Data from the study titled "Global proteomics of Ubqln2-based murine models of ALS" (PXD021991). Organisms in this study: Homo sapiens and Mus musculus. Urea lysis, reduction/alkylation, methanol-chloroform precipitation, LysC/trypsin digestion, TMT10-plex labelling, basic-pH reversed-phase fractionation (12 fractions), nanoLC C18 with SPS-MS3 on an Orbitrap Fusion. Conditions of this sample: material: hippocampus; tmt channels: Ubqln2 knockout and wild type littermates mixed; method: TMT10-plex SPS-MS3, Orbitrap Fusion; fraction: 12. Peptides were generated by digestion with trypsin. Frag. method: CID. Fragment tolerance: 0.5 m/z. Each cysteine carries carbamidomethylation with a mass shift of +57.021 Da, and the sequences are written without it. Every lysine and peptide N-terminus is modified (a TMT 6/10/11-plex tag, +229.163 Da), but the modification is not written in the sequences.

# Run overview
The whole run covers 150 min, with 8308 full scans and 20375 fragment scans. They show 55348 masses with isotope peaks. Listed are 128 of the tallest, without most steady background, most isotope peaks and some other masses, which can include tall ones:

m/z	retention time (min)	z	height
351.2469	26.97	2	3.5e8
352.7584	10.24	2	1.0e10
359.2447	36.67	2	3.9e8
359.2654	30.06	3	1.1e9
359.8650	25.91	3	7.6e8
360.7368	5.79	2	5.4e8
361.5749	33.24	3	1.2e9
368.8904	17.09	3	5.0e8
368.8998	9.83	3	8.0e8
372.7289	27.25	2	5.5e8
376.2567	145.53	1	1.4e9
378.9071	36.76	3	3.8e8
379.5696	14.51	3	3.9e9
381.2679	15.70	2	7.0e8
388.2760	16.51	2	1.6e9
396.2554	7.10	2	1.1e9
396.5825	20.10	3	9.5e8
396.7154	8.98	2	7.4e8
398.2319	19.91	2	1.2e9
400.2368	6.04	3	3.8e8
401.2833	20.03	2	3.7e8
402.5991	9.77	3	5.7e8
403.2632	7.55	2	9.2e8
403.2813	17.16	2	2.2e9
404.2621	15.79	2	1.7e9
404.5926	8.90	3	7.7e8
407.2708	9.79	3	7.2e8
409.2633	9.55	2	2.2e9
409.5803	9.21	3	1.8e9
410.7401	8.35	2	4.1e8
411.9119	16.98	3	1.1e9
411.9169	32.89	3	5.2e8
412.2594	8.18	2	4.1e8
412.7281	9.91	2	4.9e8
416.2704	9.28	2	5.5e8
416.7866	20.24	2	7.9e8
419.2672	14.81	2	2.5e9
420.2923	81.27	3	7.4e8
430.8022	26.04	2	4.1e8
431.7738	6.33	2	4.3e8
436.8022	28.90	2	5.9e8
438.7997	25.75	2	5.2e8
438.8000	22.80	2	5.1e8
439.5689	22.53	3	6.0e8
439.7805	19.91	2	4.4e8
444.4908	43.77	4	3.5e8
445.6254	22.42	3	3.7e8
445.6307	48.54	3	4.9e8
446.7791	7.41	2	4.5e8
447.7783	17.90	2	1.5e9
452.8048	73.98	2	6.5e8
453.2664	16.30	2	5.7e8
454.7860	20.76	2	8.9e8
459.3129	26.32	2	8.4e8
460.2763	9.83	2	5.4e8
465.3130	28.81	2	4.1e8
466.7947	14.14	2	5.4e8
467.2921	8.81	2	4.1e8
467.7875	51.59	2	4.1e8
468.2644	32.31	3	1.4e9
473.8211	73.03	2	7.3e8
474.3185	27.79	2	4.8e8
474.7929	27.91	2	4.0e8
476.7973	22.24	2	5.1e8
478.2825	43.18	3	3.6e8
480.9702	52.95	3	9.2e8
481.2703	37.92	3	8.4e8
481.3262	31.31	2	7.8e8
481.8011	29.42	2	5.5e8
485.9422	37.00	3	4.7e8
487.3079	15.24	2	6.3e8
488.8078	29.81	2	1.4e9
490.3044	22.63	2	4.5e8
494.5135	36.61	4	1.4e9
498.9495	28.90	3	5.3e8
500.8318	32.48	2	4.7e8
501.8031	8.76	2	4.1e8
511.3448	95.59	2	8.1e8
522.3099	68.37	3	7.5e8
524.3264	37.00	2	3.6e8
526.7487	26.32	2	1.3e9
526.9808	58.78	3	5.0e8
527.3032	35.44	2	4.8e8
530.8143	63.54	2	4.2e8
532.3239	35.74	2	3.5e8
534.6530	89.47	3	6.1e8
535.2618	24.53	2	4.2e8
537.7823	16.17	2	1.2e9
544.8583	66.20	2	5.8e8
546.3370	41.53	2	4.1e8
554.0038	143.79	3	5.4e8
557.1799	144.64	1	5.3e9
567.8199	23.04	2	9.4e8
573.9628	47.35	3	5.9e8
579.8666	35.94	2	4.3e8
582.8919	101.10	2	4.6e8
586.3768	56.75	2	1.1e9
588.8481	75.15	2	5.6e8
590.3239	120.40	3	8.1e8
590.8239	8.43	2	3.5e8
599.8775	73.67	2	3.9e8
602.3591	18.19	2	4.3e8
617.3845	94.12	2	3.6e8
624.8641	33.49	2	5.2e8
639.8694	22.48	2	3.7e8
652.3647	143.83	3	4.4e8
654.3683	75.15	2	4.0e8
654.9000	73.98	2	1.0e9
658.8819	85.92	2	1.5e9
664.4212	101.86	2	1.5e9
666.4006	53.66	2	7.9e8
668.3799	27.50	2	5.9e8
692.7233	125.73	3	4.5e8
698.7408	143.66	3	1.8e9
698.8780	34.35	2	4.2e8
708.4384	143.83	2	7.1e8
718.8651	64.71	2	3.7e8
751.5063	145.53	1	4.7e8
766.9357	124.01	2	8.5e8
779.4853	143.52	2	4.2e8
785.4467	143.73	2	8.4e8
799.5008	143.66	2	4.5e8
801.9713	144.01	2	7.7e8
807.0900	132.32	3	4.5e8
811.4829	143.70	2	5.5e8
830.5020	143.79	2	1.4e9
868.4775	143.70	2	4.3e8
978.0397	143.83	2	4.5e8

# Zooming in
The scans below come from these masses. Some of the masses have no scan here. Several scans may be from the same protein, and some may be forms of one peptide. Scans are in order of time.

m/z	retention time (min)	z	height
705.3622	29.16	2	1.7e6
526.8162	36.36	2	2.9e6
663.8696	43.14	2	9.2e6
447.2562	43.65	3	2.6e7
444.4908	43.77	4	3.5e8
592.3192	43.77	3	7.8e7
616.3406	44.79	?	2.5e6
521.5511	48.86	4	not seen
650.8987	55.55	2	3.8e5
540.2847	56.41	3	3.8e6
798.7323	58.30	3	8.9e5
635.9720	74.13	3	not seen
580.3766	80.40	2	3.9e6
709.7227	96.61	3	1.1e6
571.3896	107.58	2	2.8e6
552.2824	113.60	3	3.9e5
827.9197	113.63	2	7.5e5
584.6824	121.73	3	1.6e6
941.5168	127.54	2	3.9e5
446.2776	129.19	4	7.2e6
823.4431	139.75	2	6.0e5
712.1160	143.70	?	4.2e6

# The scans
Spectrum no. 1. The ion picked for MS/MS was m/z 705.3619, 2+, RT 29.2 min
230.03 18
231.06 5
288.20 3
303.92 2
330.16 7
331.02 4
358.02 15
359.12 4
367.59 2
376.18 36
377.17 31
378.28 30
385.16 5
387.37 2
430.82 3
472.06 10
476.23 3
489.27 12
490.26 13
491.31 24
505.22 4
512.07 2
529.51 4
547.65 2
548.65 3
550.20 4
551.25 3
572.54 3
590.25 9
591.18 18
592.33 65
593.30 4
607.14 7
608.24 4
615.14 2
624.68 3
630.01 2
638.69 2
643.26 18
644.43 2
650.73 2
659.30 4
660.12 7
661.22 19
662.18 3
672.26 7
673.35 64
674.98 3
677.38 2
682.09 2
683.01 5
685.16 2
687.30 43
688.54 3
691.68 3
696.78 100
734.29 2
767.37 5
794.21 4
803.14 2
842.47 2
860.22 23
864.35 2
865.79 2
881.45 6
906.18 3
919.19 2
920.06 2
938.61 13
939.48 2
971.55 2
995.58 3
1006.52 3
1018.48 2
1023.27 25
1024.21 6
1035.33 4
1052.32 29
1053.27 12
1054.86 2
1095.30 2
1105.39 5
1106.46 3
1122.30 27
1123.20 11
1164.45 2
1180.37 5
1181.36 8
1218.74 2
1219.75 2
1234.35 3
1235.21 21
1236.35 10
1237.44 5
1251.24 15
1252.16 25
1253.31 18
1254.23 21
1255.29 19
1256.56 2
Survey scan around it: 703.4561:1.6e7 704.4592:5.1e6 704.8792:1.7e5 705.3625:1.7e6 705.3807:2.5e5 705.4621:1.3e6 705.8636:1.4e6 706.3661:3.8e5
Candidate: QNGNCGYVLR, 0.99
Protein: Inactive phospholipase C-like protein 2 (Plcl2, Q8K394)
Peaks accounted for: 288.20 y2, 330.16 a1, 358.02 b1, 359.12 b1 isotope, 472.06 b2, 512.07 b3-NH3, 550.20 y4, 590.25 y5-NH3, 607.14 y5, 615.14 a4, 643.26 b4, 644.43 b4 isotope, 767.37 y6, 803.14 b5, 860.22 b6, 1023.27 b7, 1024.21 b7 isotope, 1035.33 y9-NH3, 1052.32 y9, 1053.27 y9 isotope, 1105.39 b8-NH3, 1106.46 b8-NH3 isotope, 1122.30 b8, 1123.20 b8 isotope, 1235.21 b9, 1236.35 b9 isotope

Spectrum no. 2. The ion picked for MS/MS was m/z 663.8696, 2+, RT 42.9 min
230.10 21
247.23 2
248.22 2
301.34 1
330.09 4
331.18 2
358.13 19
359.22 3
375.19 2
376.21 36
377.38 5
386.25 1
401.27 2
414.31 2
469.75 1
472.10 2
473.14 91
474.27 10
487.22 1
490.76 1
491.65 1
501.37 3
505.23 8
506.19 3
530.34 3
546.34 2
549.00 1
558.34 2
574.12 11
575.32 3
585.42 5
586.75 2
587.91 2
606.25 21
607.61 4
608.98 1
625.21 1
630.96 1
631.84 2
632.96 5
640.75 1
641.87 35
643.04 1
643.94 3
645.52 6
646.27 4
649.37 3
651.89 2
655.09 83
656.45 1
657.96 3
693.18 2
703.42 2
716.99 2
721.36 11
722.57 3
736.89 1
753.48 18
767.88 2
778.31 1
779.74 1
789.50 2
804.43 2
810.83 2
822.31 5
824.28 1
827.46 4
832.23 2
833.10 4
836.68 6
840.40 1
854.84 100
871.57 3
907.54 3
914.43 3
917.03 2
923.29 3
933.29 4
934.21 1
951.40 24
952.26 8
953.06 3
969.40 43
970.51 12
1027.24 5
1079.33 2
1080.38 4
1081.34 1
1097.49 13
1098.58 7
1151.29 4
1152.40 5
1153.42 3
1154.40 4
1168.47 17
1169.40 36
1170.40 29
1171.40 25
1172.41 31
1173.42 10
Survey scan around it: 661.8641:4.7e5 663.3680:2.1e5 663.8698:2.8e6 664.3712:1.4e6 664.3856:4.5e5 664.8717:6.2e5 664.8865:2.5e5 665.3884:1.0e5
Candidate: QDTFTEK, 0.99
Protein: Intermembrane lipid transfer protein VPS13A (Vps13a, Q5H8C4)
Peaks accounted for: 330.09 a1, 358.13 b1, 376.21 y1, 377.38 y1 isotope, 473.14 b2, 474.27 b2 isotope, 505.23 y2, 506.19 y2 isotope, 574.12 b3, 606.25 y3, 655.09 prec-H2O^2+, 721.36 b4, 753.48 y4, 822.31 b5, 933.29 b6-H2O, 934.21 b6-H2O isotope, 951.40 b6, 952.26 b6 isotope, 969.40 y6, 970.51 y6 isotope

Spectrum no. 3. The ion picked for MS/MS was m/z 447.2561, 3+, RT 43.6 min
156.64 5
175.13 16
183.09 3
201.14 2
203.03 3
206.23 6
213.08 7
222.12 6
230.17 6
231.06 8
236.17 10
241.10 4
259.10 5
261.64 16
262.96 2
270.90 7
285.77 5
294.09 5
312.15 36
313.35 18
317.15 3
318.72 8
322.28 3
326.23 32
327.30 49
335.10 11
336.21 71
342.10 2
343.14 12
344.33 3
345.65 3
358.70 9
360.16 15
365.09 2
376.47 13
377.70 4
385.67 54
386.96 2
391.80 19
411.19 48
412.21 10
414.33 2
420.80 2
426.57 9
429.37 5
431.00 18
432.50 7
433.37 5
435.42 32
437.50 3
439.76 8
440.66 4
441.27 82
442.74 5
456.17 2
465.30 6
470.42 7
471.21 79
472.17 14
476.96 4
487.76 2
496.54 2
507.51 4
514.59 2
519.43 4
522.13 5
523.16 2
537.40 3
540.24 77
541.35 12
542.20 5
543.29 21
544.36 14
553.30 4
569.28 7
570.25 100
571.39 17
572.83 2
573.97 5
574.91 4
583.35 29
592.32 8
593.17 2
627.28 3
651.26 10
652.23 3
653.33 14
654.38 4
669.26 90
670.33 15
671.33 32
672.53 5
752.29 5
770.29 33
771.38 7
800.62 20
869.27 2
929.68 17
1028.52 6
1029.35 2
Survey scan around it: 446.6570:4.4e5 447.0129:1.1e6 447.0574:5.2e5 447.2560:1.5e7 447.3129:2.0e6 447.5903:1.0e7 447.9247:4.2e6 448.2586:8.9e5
Candidate: IQVTEEVHR, 0.99
Protein: Adenylate cyclase type 1 (Adcy1, O88444)
Peaks accounted for: 175.13 y1, 236.17 b2^2+, 261.64 y4-H2O^2+, 294.09 y2-H2O, 312.15 y2, 327.30 b4-H2O^2+, 335.10 y5^2+, 336.21 b4^2+, 343.14 b1, 385.67 y6^2+, 391.80 b5-H2O^2+, 411.19 y3, 412.21 y3 isotope, 435.42 y7^2+, 441.27 prec-H2O^3+, 471.21 b2, 472.17 b2 isotope, 540.24 y4, 541.35 y4 isotope, 553.30 b3-NH3, 570.25 b3, 571.39 b3 isotope, 583.35 b8^2+, 651.26 y5-H2O, 653.33 b4-H2O, 669.26 y5, 670.33 y5 isotope, 671.33 b4, 770.29 y6, 771.38 y6 isotope, 1028.52 b7, 1029.35 b7 isotope

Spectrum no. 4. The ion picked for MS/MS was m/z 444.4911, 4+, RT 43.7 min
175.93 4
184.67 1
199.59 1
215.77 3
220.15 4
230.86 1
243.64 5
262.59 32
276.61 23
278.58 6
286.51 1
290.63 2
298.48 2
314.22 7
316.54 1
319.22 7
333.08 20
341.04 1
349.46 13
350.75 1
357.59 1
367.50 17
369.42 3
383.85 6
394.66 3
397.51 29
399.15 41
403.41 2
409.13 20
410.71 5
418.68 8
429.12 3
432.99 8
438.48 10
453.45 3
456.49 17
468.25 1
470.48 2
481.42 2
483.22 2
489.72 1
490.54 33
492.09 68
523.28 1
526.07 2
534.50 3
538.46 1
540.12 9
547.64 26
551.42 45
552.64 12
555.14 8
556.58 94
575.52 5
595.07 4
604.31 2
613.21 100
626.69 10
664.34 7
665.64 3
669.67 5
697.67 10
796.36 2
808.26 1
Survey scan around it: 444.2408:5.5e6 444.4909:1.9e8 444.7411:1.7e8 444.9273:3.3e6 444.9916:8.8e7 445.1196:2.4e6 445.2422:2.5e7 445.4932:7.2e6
Candidate: HALLEADVAAHQDR, 0.99
Protein: Spectrin alpha chain, non-erythrocytic 1 (Sptan1, P16546)
Peaks accounted for: 276.61 b3^2+, 278.58 y4^2+, 333.08 b4^2+, 349.46 y6^2+, 367.50 b1, 397.51 b5^2+, 399.15 y7^2+, 409.13 y11^3+, 432.99 b6^2+, 438.48 b2, 456.49 y8^2+, 490.54 b7^2+, 492.09 y9^2+, 540.12 b8^2+, 547.64 y10-H2O^2+, 551.42 b3, 556.58 y10^2+, 575.52 b9^2+, 613.21 y11^2+, 626.69 y5, 669.67 y12^2+, 697.67 y6

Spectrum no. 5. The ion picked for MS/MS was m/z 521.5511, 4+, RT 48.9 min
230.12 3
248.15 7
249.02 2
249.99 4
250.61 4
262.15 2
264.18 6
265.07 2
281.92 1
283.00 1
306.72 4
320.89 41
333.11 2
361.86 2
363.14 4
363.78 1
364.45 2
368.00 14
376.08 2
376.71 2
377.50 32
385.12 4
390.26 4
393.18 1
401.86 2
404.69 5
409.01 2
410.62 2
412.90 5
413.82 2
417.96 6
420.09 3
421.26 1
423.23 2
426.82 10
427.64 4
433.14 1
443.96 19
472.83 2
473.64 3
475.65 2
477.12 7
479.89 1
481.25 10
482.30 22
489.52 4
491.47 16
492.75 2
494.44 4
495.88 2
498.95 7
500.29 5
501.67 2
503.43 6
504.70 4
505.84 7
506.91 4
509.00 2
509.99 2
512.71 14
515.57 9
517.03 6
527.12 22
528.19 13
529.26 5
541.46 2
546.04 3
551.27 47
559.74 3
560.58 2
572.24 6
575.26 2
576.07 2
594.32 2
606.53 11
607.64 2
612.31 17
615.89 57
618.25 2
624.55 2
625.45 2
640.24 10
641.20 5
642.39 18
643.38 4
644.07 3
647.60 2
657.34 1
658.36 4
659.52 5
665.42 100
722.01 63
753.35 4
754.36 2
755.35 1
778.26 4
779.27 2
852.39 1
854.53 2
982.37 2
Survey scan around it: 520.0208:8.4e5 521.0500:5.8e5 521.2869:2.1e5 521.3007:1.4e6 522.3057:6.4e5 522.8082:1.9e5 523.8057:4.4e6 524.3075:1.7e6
Candidate: QKHMCSVLQHK, 0.65
Protein: Leucine-rich repeat flightless-interacting protein 2 (Lrrfip2, A0A668KLE1), if the peptide is right
Peaks accounted for: 426.82 b3^2+, 443.96 b7^3+, 551.27 y7^2+, 615.89 b6^2+, 665.42 b7^2+, 722.01 b8^2+

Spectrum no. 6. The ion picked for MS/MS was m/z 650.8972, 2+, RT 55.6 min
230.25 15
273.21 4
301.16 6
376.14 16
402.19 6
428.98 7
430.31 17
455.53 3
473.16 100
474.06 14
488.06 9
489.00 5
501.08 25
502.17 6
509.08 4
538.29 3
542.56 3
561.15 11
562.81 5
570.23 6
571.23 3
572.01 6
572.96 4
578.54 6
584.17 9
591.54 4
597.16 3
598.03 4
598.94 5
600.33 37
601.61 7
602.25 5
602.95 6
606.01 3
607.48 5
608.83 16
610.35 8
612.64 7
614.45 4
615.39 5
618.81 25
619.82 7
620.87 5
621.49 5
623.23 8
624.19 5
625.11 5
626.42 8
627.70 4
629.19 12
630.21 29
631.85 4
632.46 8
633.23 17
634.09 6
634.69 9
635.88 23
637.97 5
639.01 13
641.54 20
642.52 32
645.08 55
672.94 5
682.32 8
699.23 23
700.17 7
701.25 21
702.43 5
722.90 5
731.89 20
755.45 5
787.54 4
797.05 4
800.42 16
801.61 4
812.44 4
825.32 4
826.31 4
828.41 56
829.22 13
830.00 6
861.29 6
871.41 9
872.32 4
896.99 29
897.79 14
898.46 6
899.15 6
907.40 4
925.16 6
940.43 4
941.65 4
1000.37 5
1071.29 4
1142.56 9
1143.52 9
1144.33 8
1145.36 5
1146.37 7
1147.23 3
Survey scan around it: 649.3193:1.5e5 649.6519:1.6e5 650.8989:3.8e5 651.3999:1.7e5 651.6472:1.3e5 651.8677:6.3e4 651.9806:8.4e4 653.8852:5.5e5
Candidate: AEAVVEPK, 0.99
Protein: Peptidyl-glycine alpha-amidating monooxygenase (Pam, P97467)
Peaks accounted for: 273.21 a1, 301.16 b1, 376.14 y1, 402.19 a2, 430.31 b2, 473.16 y2 or a3, 501.08 b3, 502.17 b3 isotope, 584.17 y3-H2O, 600.33 b4, 602.25 y3, 699.23 b5, 700.17 b5 isotope, 701.25 y4, 702.43 y4 isotope, 800.42 y5, 801.61 y5 isotope, 828.41 b6, 829.22 b6 isotope, 871.41 y6, 872.32 y6 isotope, 907.40 b7-H2O, 1000.37 y7

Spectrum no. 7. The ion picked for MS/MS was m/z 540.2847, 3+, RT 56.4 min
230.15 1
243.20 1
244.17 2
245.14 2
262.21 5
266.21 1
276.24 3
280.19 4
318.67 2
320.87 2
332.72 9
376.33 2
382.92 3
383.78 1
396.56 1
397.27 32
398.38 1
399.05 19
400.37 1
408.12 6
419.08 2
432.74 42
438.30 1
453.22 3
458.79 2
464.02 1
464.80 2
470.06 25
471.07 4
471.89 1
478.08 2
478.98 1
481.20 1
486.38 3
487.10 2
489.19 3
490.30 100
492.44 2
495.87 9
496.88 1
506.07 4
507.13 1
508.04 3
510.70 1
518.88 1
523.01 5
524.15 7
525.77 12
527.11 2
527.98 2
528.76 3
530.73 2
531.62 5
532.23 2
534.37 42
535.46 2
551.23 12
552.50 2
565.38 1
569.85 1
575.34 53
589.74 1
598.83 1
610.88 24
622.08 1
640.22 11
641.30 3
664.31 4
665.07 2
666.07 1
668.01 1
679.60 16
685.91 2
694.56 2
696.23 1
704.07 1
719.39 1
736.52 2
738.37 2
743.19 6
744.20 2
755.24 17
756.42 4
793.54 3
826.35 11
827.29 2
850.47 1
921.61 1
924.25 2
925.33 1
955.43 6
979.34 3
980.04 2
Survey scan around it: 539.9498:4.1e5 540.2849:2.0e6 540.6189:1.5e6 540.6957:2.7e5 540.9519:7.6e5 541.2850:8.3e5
Against scan 4, this peptide measures about 156.10 Da lighter. Shared peaks include scan 4's b3, b3^2+, b4^2+, b5^2+, b6^2+, b7^2+ and b9^2+. Moved by the same mass, divided by the ion's charge: scan 4's y10^2+ to 478.08 (y9^2+ here).
Candidate: HALLEADVAAHQD, 0.99
Protein: Spectrin alpha chain, non-erythrocytic 1 (Sptan1, P16546)
Peaks accounted for: 276.24 b3^2+, 332.72 b4^2+, 397.27 b5^2+, 399.05 y3, 432.74 b6^2+, 470.06 y4, 471.07 y4 isotope, 478.08 y9^2+, 490.30 b7^2+, 495.87 b12^3+, 524.15 y5-NH3, 525.77 y10-H2O^2+, 530.73 b8-H2O^2+, 534.37 prec-H2O^3+, 551.23 b3, 575.34 b9^2+, 610.88 b10^2+, 640.22 y6, 641.30 y6 isotope, 664.31 b4, 679.60 b11^2+, 755.24 y7, 756.42 y7 isotope, 793.54 b5, 826.35 y8, 827.29 y8 isotope, 955.43 y9

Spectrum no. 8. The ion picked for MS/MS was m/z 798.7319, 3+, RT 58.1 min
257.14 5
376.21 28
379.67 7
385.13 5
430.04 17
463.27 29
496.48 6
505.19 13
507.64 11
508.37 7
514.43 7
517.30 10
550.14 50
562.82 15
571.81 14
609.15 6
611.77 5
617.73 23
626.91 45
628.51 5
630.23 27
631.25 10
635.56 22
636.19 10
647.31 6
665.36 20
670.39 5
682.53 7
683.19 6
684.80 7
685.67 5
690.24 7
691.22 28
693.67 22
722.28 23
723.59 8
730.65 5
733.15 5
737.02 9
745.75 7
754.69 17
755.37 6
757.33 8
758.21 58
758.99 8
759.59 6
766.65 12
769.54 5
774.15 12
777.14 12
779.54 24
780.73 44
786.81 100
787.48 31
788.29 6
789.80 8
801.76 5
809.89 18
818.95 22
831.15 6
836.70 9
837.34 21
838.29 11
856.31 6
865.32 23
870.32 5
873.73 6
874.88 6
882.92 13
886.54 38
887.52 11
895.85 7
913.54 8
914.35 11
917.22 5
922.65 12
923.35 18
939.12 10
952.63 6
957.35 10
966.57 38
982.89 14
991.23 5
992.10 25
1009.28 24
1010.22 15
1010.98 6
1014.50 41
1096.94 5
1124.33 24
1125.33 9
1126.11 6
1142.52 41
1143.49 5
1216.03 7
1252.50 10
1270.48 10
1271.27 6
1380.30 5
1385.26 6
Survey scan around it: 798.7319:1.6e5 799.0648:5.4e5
Candidate: SLSLQQQQQDGDN(deam)GDSSK, 0.98
Protein: Ubiquitin carboxyl-terminal hydrolase 47 (Usp47, Q8BY87)
Peaks accounted for: 376.21 y1, 430.04 b2, 463.27 y2, 505.19 y8^2+, 517.30 b3, 550.14 y3, 562.82 y9^2+, 626.91 y10^2+, 630.23 b4, 631.25 b4 isotope, 636.19 b9^2+, 647.31 y4-H2O, 665.36 y4, 691.22 y11^2+, 693.67 b10^2+, 722.28 y5, 754.69 y12^2+, 758.21 b5, 779.54 b12^2+, 809.89 y13-H2O^2+, 818.95 y13^2+, 836.70 b13^2+, 837.34 y6, 838.29 y6 isotope, 865.32 b14^2+, 882.92 y14^2+, 886.54 b6, 887.52 b6 isotope, 923.35 b15^2+, 957.35 b16-H2O^2+, 966.57 b16^2+, 982.89 y16^2+, 1009.28 y8, 1010.22 y8 isotope, 1014.50 b7, 1124.33 y9, 1125.33 y9 isotope, 1142.52 b8, 1143.49 b8 isotope, 1252.50 y10, 1270.48 b9

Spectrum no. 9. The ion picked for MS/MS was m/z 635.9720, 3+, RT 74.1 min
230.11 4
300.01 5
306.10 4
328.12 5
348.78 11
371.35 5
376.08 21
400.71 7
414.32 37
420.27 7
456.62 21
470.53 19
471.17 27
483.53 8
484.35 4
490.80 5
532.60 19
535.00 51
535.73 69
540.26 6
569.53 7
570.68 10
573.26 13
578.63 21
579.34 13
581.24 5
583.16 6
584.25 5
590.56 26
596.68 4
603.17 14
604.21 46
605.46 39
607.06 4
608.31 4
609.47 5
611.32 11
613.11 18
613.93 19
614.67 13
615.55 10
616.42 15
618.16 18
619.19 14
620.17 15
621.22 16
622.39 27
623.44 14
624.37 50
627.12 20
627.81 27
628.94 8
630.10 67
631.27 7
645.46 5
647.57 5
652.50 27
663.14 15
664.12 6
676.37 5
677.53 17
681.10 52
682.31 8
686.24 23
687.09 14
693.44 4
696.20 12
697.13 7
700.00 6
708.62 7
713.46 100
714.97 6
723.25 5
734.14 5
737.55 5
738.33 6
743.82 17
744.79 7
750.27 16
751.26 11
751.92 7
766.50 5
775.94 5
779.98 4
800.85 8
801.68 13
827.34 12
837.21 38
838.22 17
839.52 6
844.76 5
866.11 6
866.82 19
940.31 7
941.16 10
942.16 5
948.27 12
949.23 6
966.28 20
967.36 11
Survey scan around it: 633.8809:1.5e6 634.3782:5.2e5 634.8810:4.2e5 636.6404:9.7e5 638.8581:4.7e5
Candidate: HTLDMLESSQDNMR, 0.99
Protein: Inactive phospholipase C-like protein 2 (Plcl2, Q8K394)
Peaks accounted for: 306.10 y2, 348.78 b4^2+, 414.32 b5^2+, 535.00 y4, 535.73 b7^2+, 540.26 y9^2+, 578.63 b8^2+, 581.24 b3, 605.46 y10^2+, 622.39 b9^2+, 630.10 prec-H2O^3+, 663.14 y5 or y11^2+, 686.24 b10^2+, 696.20 b4, 743.82 b11^2+, 750.27 y6, 800.85 b12^2+, 827.34 b5, 837.21 y7, 838.22 y7 isotope, 940.31 b6, 966.28 y8, 967.36 y8 isotope

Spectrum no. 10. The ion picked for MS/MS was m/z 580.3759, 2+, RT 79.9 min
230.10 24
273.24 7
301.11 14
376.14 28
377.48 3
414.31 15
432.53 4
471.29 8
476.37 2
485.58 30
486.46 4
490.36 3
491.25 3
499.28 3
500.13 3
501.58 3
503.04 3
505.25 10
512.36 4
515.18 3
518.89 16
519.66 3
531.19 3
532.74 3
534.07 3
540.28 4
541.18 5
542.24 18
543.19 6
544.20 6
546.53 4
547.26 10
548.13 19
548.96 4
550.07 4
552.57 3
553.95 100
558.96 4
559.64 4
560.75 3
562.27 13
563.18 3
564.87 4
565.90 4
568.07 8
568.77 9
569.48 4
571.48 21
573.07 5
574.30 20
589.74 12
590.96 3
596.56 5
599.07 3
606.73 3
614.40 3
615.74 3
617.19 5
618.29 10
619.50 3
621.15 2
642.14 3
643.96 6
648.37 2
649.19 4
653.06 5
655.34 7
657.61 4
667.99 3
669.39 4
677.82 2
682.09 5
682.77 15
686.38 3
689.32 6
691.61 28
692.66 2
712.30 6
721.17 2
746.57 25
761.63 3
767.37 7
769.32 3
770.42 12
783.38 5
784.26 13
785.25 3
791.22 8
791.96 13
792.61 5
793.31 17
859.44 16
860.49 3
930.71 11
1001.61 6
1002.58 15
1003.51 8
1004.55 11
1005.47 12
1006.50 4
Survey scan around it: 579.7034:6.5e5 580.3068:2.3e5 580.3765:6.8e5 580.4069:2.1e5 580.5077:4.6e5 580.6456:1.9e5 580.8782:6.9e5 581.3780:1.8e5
Candidate: ALGALEK, 0.98
Protein: Leucine-rich repeat flightless-interacting protein 2 (Lrrfip2, A0A668KLE1)
Peaks accounted for: 301.11 b1, 376.14 y1, 414.31 b2, 471.29 b3, 505.25 y2, 542.24 b4, 543.19 b4 isotope, 571.48 prec-H2O^2+, 618.29 y3, 655.34 b5, 689.32 y4, 784.26 b6, 785.25 b6 isotope, 859.44 y6, 860.49 y6 isotope

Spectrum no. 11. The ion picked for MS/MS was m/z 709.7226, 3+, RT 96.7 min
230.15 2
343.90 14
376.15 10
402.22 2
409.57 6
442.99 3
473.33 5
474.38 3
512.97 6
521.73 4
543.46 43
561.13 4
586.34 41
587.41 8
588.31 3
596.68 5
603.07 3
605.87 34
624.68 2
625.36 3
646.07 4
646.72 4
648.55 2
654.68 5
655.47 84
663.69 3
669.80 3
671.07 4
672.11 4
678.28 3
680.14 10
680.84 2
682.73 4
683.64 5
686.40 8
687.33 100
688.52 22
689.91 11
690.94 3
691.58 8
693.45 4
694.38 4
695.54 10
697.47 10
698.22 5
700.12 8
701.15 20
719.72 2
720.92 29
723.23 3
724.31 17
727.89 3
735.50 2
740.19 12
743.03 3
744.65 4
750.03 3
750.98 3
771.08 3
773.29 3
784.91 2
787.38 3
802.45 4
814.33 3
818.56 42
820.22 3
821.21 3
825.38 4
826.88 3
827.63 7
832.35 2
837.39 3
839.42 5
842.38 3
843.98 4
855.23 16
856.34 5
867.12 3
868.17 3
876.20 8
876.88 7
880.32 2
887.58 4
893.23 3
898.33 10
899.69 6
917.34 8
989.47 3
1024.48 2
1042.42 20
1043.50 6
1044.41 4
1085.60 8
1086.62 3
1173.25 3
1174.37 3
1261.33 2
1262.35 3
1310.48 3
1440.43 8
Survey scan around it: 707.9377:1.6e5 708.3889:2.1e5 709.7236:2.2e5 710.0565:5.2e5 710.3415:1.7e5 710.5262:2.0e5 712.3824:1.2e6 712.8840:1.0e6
Candidate: QEVPSQGSPAVMPDVK, 0.99
Protein: Tudor domain-containing protein 7 (Tdrd7, Q8K1H1)
Peaks accounted for: 376.15 y1, 543.46 y8^2+, 586.34 b3, 587.41 b3 isotope, 605.87 b10^2+, 655.47 b11^2+, 687.33 y4, 688.52 y4 isotope, 720.92 b12^2+, 818.56 y5, 898.33 b6, 1024.48 b8-H2O, 1042.42 b8, 1043.50 b8 isotope, 1085.60 y8, 1086.62 y8 isotope

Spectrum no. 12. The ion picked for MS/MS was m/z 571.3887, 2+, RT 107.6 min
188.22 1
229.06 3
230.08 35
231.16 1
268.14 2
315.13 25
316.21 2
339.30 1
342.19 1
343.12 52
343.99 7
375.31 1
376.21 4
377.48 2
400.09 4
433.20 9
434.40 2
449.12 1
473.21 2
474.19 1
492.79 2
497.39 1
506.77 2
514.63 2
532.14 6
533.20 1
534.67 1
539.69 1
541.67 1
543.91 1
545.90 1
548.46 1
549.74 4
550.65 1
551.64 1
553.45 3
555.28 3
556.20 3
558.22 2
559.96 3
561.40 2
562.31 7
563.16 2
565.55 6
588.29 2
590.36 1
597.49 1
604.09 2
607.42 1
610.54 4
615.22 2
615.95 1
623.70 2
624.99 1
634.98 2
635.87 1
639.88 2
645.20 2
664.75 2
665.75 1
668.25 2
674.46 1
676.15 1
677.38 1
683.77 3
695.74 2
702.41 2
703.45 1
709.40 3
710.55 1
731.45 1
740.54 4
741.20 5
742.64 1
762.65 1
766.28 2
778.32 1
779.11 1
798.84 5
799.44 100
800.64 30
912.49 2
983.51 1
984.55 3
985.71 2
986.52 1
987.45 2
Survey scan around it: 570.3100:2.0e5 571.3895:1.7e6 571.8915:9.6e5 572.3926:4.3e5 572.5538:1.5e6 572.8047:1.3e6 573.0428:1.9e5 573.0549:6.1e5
Candidate: IPGLVGK, 0.95
Protein: Cytochrome P450 (Cyp2d22, Q9JKY7)
Peaks accounted for: 315.13 a1, 343.12 b1, 376.21 y1, 433.20 y2, 532.14 y3, 533.20 y3 isotope, 562.31 prec-H2O^2+, 702.41 y5, 703.45 y5 isotope, 709.40 b5, 710.55 b5 isotope, 799.44 y6, 800.64 y6 isotope

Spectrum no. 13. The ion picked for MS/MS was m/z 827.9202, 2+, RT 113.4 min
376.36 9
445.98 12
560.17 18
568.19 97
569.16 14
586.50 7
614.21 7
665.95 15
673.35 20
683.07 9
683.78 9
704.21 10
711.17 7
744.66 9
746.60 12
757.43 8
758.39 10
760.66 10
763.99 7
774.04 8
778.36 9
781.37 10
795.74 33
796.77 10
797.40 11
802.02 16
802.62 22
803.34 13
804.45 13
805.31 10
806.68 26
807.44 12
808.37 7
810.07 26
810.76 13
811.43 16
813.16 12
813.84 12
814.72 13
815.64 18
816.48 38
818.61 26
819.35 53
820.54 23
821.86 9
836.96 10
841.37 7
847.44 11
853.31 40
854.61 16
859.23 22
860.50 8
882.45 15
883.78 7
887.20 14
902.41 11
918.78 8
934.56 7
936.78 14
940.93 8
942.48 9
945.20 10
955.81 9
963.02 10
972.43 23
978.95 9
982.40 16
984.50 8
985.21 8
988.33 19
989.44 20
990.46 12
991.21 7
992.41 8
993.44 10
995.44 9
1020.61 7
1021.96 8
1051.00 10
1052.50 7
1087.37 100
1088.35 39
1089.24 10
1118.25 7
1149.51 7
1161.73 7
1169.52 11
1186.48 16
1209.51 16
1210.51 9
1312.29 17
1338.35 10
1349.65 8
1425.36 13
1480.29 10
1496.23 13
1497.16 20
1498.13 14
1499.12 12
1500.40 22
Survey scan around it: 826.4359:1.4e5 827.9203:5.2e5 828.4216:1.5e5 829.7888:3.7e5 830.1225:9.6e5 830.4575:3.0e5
Candidate: SENLEGLDVYMR, 0.99
Protein: Protein SAAL1 (Saal1, Q9D2C2)
Peaks accounted for: 560.17 b3, 568.19 y4, 569.16 y4 isotope, 673.35 b4, 683.07 y5, 841.37 b6-H2O, 853.31 y7, 859.23 b6, 972.43 b7, 982.40 y8, 1087.37 b8, 1088.35 b8 isotope, 1169.52 b9-NH3, 1186.48 b9, 1209.51 y10, 1210.51 y10 isotope, 1349.65 b10

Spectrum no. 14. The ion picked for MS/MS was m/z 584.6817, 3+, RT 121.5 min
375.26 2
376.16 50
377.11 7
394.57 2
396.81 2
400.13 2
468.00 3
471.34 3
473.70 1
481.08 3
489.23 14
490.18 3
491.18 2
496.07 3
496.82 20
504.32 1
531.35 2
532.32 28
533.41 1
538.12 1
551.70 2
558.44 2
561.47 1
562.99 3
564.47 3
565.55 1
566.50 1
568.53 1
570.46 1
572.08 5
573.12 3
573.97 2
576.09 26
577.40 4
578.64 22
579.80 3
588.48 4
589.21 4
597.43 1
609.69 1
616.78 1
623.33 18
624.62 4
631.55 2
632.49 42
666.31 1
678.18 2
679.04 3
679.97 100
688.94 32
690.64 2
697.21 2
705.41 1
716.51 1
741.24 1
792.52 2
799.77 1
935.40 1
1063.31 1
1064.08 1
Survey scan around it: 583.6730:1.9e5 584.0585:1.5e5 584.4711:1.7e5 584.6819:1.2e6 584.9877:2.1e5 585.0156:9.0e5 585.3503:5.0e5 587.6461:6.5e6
Candidate: VAATYEAGALSLK, 0.99
Protein: Alsin (Als2, Q920R0)
Peaks accounted for: 376.16 y1, 377.11 y1 isotope, 400.13 b2, 489.23 y2, 490.18 y2 isotope, 496.82 b8^2+, 532.32 b9^2+, 572.08 b4, 576.09 y3, 578.64 prec-H2O^3+, 623.33 b11-H2O^2+, 632.49 b11^2+, 679.97 b12-H2O^2+, 688.94 b12^2+

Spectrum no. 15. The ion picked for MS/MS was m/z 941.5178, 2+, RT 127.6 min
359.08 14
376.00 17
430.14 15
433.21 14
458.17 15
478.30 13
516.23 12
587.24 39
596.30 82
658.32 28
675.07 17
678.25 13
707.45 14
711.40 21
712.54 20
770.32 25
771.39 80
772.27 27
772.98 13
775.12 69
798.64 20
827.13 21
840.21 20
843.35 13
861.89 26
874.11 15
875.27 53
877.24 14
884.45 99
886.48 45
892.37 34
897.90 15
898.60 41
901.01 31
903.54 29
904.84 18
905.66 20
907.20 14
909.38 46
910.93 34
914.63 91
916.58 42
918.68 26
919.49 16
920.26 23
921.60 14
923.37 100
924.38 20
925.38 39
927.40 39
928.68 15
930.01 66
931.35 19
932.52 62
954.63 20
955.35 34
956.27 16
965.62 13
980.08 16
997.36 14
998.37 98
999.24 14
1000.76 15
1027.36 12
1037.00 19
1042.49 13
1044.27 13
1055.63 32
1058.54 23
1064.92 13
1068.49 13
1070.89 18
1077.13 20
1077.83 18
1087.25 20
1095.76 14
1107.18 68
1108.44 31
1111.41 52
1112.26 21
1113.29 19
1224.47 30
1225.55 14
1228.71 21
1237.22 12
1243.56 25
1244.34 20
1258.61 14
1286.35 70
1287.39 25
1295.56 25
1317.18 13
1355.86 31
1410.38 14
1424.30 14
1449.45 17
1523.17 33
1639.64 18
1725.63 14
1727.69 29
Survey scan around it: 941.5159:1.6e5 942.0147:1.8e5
Candidate: EVEALLASEDYGK, 0.99
Protein: Spectrin alpha chain, non-erythrocytic 1 (Sptan1, P16546)
Peaks accounted for: 359.08 b1, 430.14 a2, 433.21 y2, 458.17 b2, 587.24 b3, 596.30 y3, 658.32 b4, 711.40 y4, 771.39 b5, 772.27 b5 isotope, 840.21 y5, 884.45 b6, 927.40 y6, 932.52 prec-H2O^2+, 955.35 b7, 956.27 b7 isotope, 998.37 y7, 999.24 y7 isotope, 1042.49 b8, 1111.41 y8, 1112.26 y8 isotope, 1224.47 y9, 1225.55 y9 isotope, 1258.61 a10, 1295.56 y10

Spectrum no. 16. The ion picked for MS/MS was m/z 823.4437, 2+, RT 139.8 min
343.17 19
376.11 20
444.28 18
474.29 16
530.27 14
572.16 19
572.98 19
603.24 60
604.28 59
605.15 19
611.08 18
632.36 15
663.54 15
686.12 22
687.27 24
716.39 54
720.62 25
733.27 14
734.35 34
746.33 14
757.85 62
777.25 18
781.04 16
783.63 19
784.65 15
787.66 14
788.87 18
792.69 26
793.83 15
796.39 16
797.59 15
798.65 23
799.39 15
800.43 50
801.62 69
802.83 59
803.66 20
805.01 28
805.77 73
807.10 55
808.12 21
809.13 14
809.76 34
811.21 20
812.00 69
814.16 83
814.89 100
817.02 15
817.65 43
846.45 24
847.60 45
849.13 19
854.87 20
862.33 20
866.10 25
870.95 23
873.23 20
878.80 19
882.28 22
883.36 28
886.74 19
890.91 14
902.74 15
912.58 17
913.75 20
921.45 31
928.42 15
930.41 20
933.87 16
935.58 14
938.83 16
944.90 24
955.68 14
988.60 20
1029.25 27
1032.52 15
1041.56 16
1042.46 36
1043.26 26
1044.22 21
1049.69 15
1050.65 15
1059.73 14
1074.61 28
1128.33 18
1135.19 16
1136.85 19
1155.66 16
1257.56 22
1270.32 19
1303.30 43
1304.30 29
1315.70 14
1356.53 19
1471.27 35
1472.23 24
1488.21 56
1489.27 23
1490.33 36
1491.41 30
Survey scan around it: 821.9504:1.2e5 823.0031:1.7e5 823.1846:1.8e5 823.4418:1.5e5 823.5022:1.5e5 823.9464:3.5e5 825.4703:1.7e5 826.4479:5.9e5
Candidate: IMELLGQNEVDR, 0.99
Protein: Uridine-cytidine kinase 1 (Uck1, P52623)
Peaks accounted for: 343.17 b1, 474.29 b2, 603.24 b3, 632.36 y5, 716.39 b4, 814.16 prec-H2O^2+, 817.65 y7, 930.41 y8, 1257.56 b9, 1303.30 y11, 1304.30 y11 isotope, 1356.53 b10

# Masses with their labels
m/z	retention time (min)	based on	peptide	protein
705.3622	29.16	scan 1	QNGNCGYVLR	Plcl2
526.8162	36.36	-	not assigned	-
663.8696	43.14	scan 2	QDTFTEK	Vps13a
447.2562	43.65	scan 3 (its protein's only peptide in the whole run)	IQVTEEVHR	Adcy1 (rests on one peptide)
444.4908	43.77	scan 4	HALLEADVAAHQDR	Sptan1
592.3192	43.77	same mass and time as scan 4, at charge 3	HALLEADVAAHQDR	Sptan1
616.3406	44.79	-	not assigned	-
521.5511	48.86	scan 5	QKHMCSVLQHK (uncertain)	Lrrfip2, if the peptide is right
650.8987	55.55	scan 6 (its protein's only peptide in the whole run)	AEAVVEPK	Pam (rests on one peptide)
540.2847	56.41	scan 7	HALLEADVAAHQD	Sptan1
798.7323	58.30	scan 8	SLSLQQQQQDGDN(deam)GDSSK	Usp47
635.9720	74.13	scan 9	HTLDMLESSQDNMR	Plcl2
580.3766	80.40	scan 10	ALGALEK	Lrrfip2
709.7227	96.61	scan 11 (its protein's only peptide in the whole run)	QEVPSQGSPAVMPDVK	Tdrd7 (rests on one peptide)
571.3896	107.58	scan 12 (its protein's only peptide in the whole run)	IPGLVGK	Cyp2d22 (rests on one peptide)
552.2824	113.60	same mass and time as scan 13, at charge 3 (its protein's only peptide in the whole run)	SENLEGLDVYMR	Saal1 (rests on one peptide)
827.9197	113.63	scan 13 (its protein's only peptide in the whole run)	SENLEGLDVYMR	Saal1 (rests on one peptide)
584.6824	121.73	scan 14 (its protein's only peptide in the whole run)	VAATYEAGALSLK	Als2 (rests on one peptide)
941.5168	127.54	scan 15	EVEALLASEDYGK	Sptan1
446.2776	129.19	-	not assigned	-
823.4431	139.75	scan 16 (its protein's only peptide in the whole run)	IMELLGQNEVDR	Uck1 (rests on one peptide)
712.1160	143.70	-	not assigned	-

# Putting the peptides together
- Scans 1 and 9: 2 peptides of Inactive phospholipase C-like protein 2 (Plcl2, Q8K394). These scans cover residues 256-269 and 721-730 of its 1128 residues.
- Scans 4, 7 and 15: 3 peptides of Spectrin alpha chain, non-erythrocytic 1 (Sptan1, P16546). These scans cover residues 720-733 and 1676-1688 of its 2472 residues.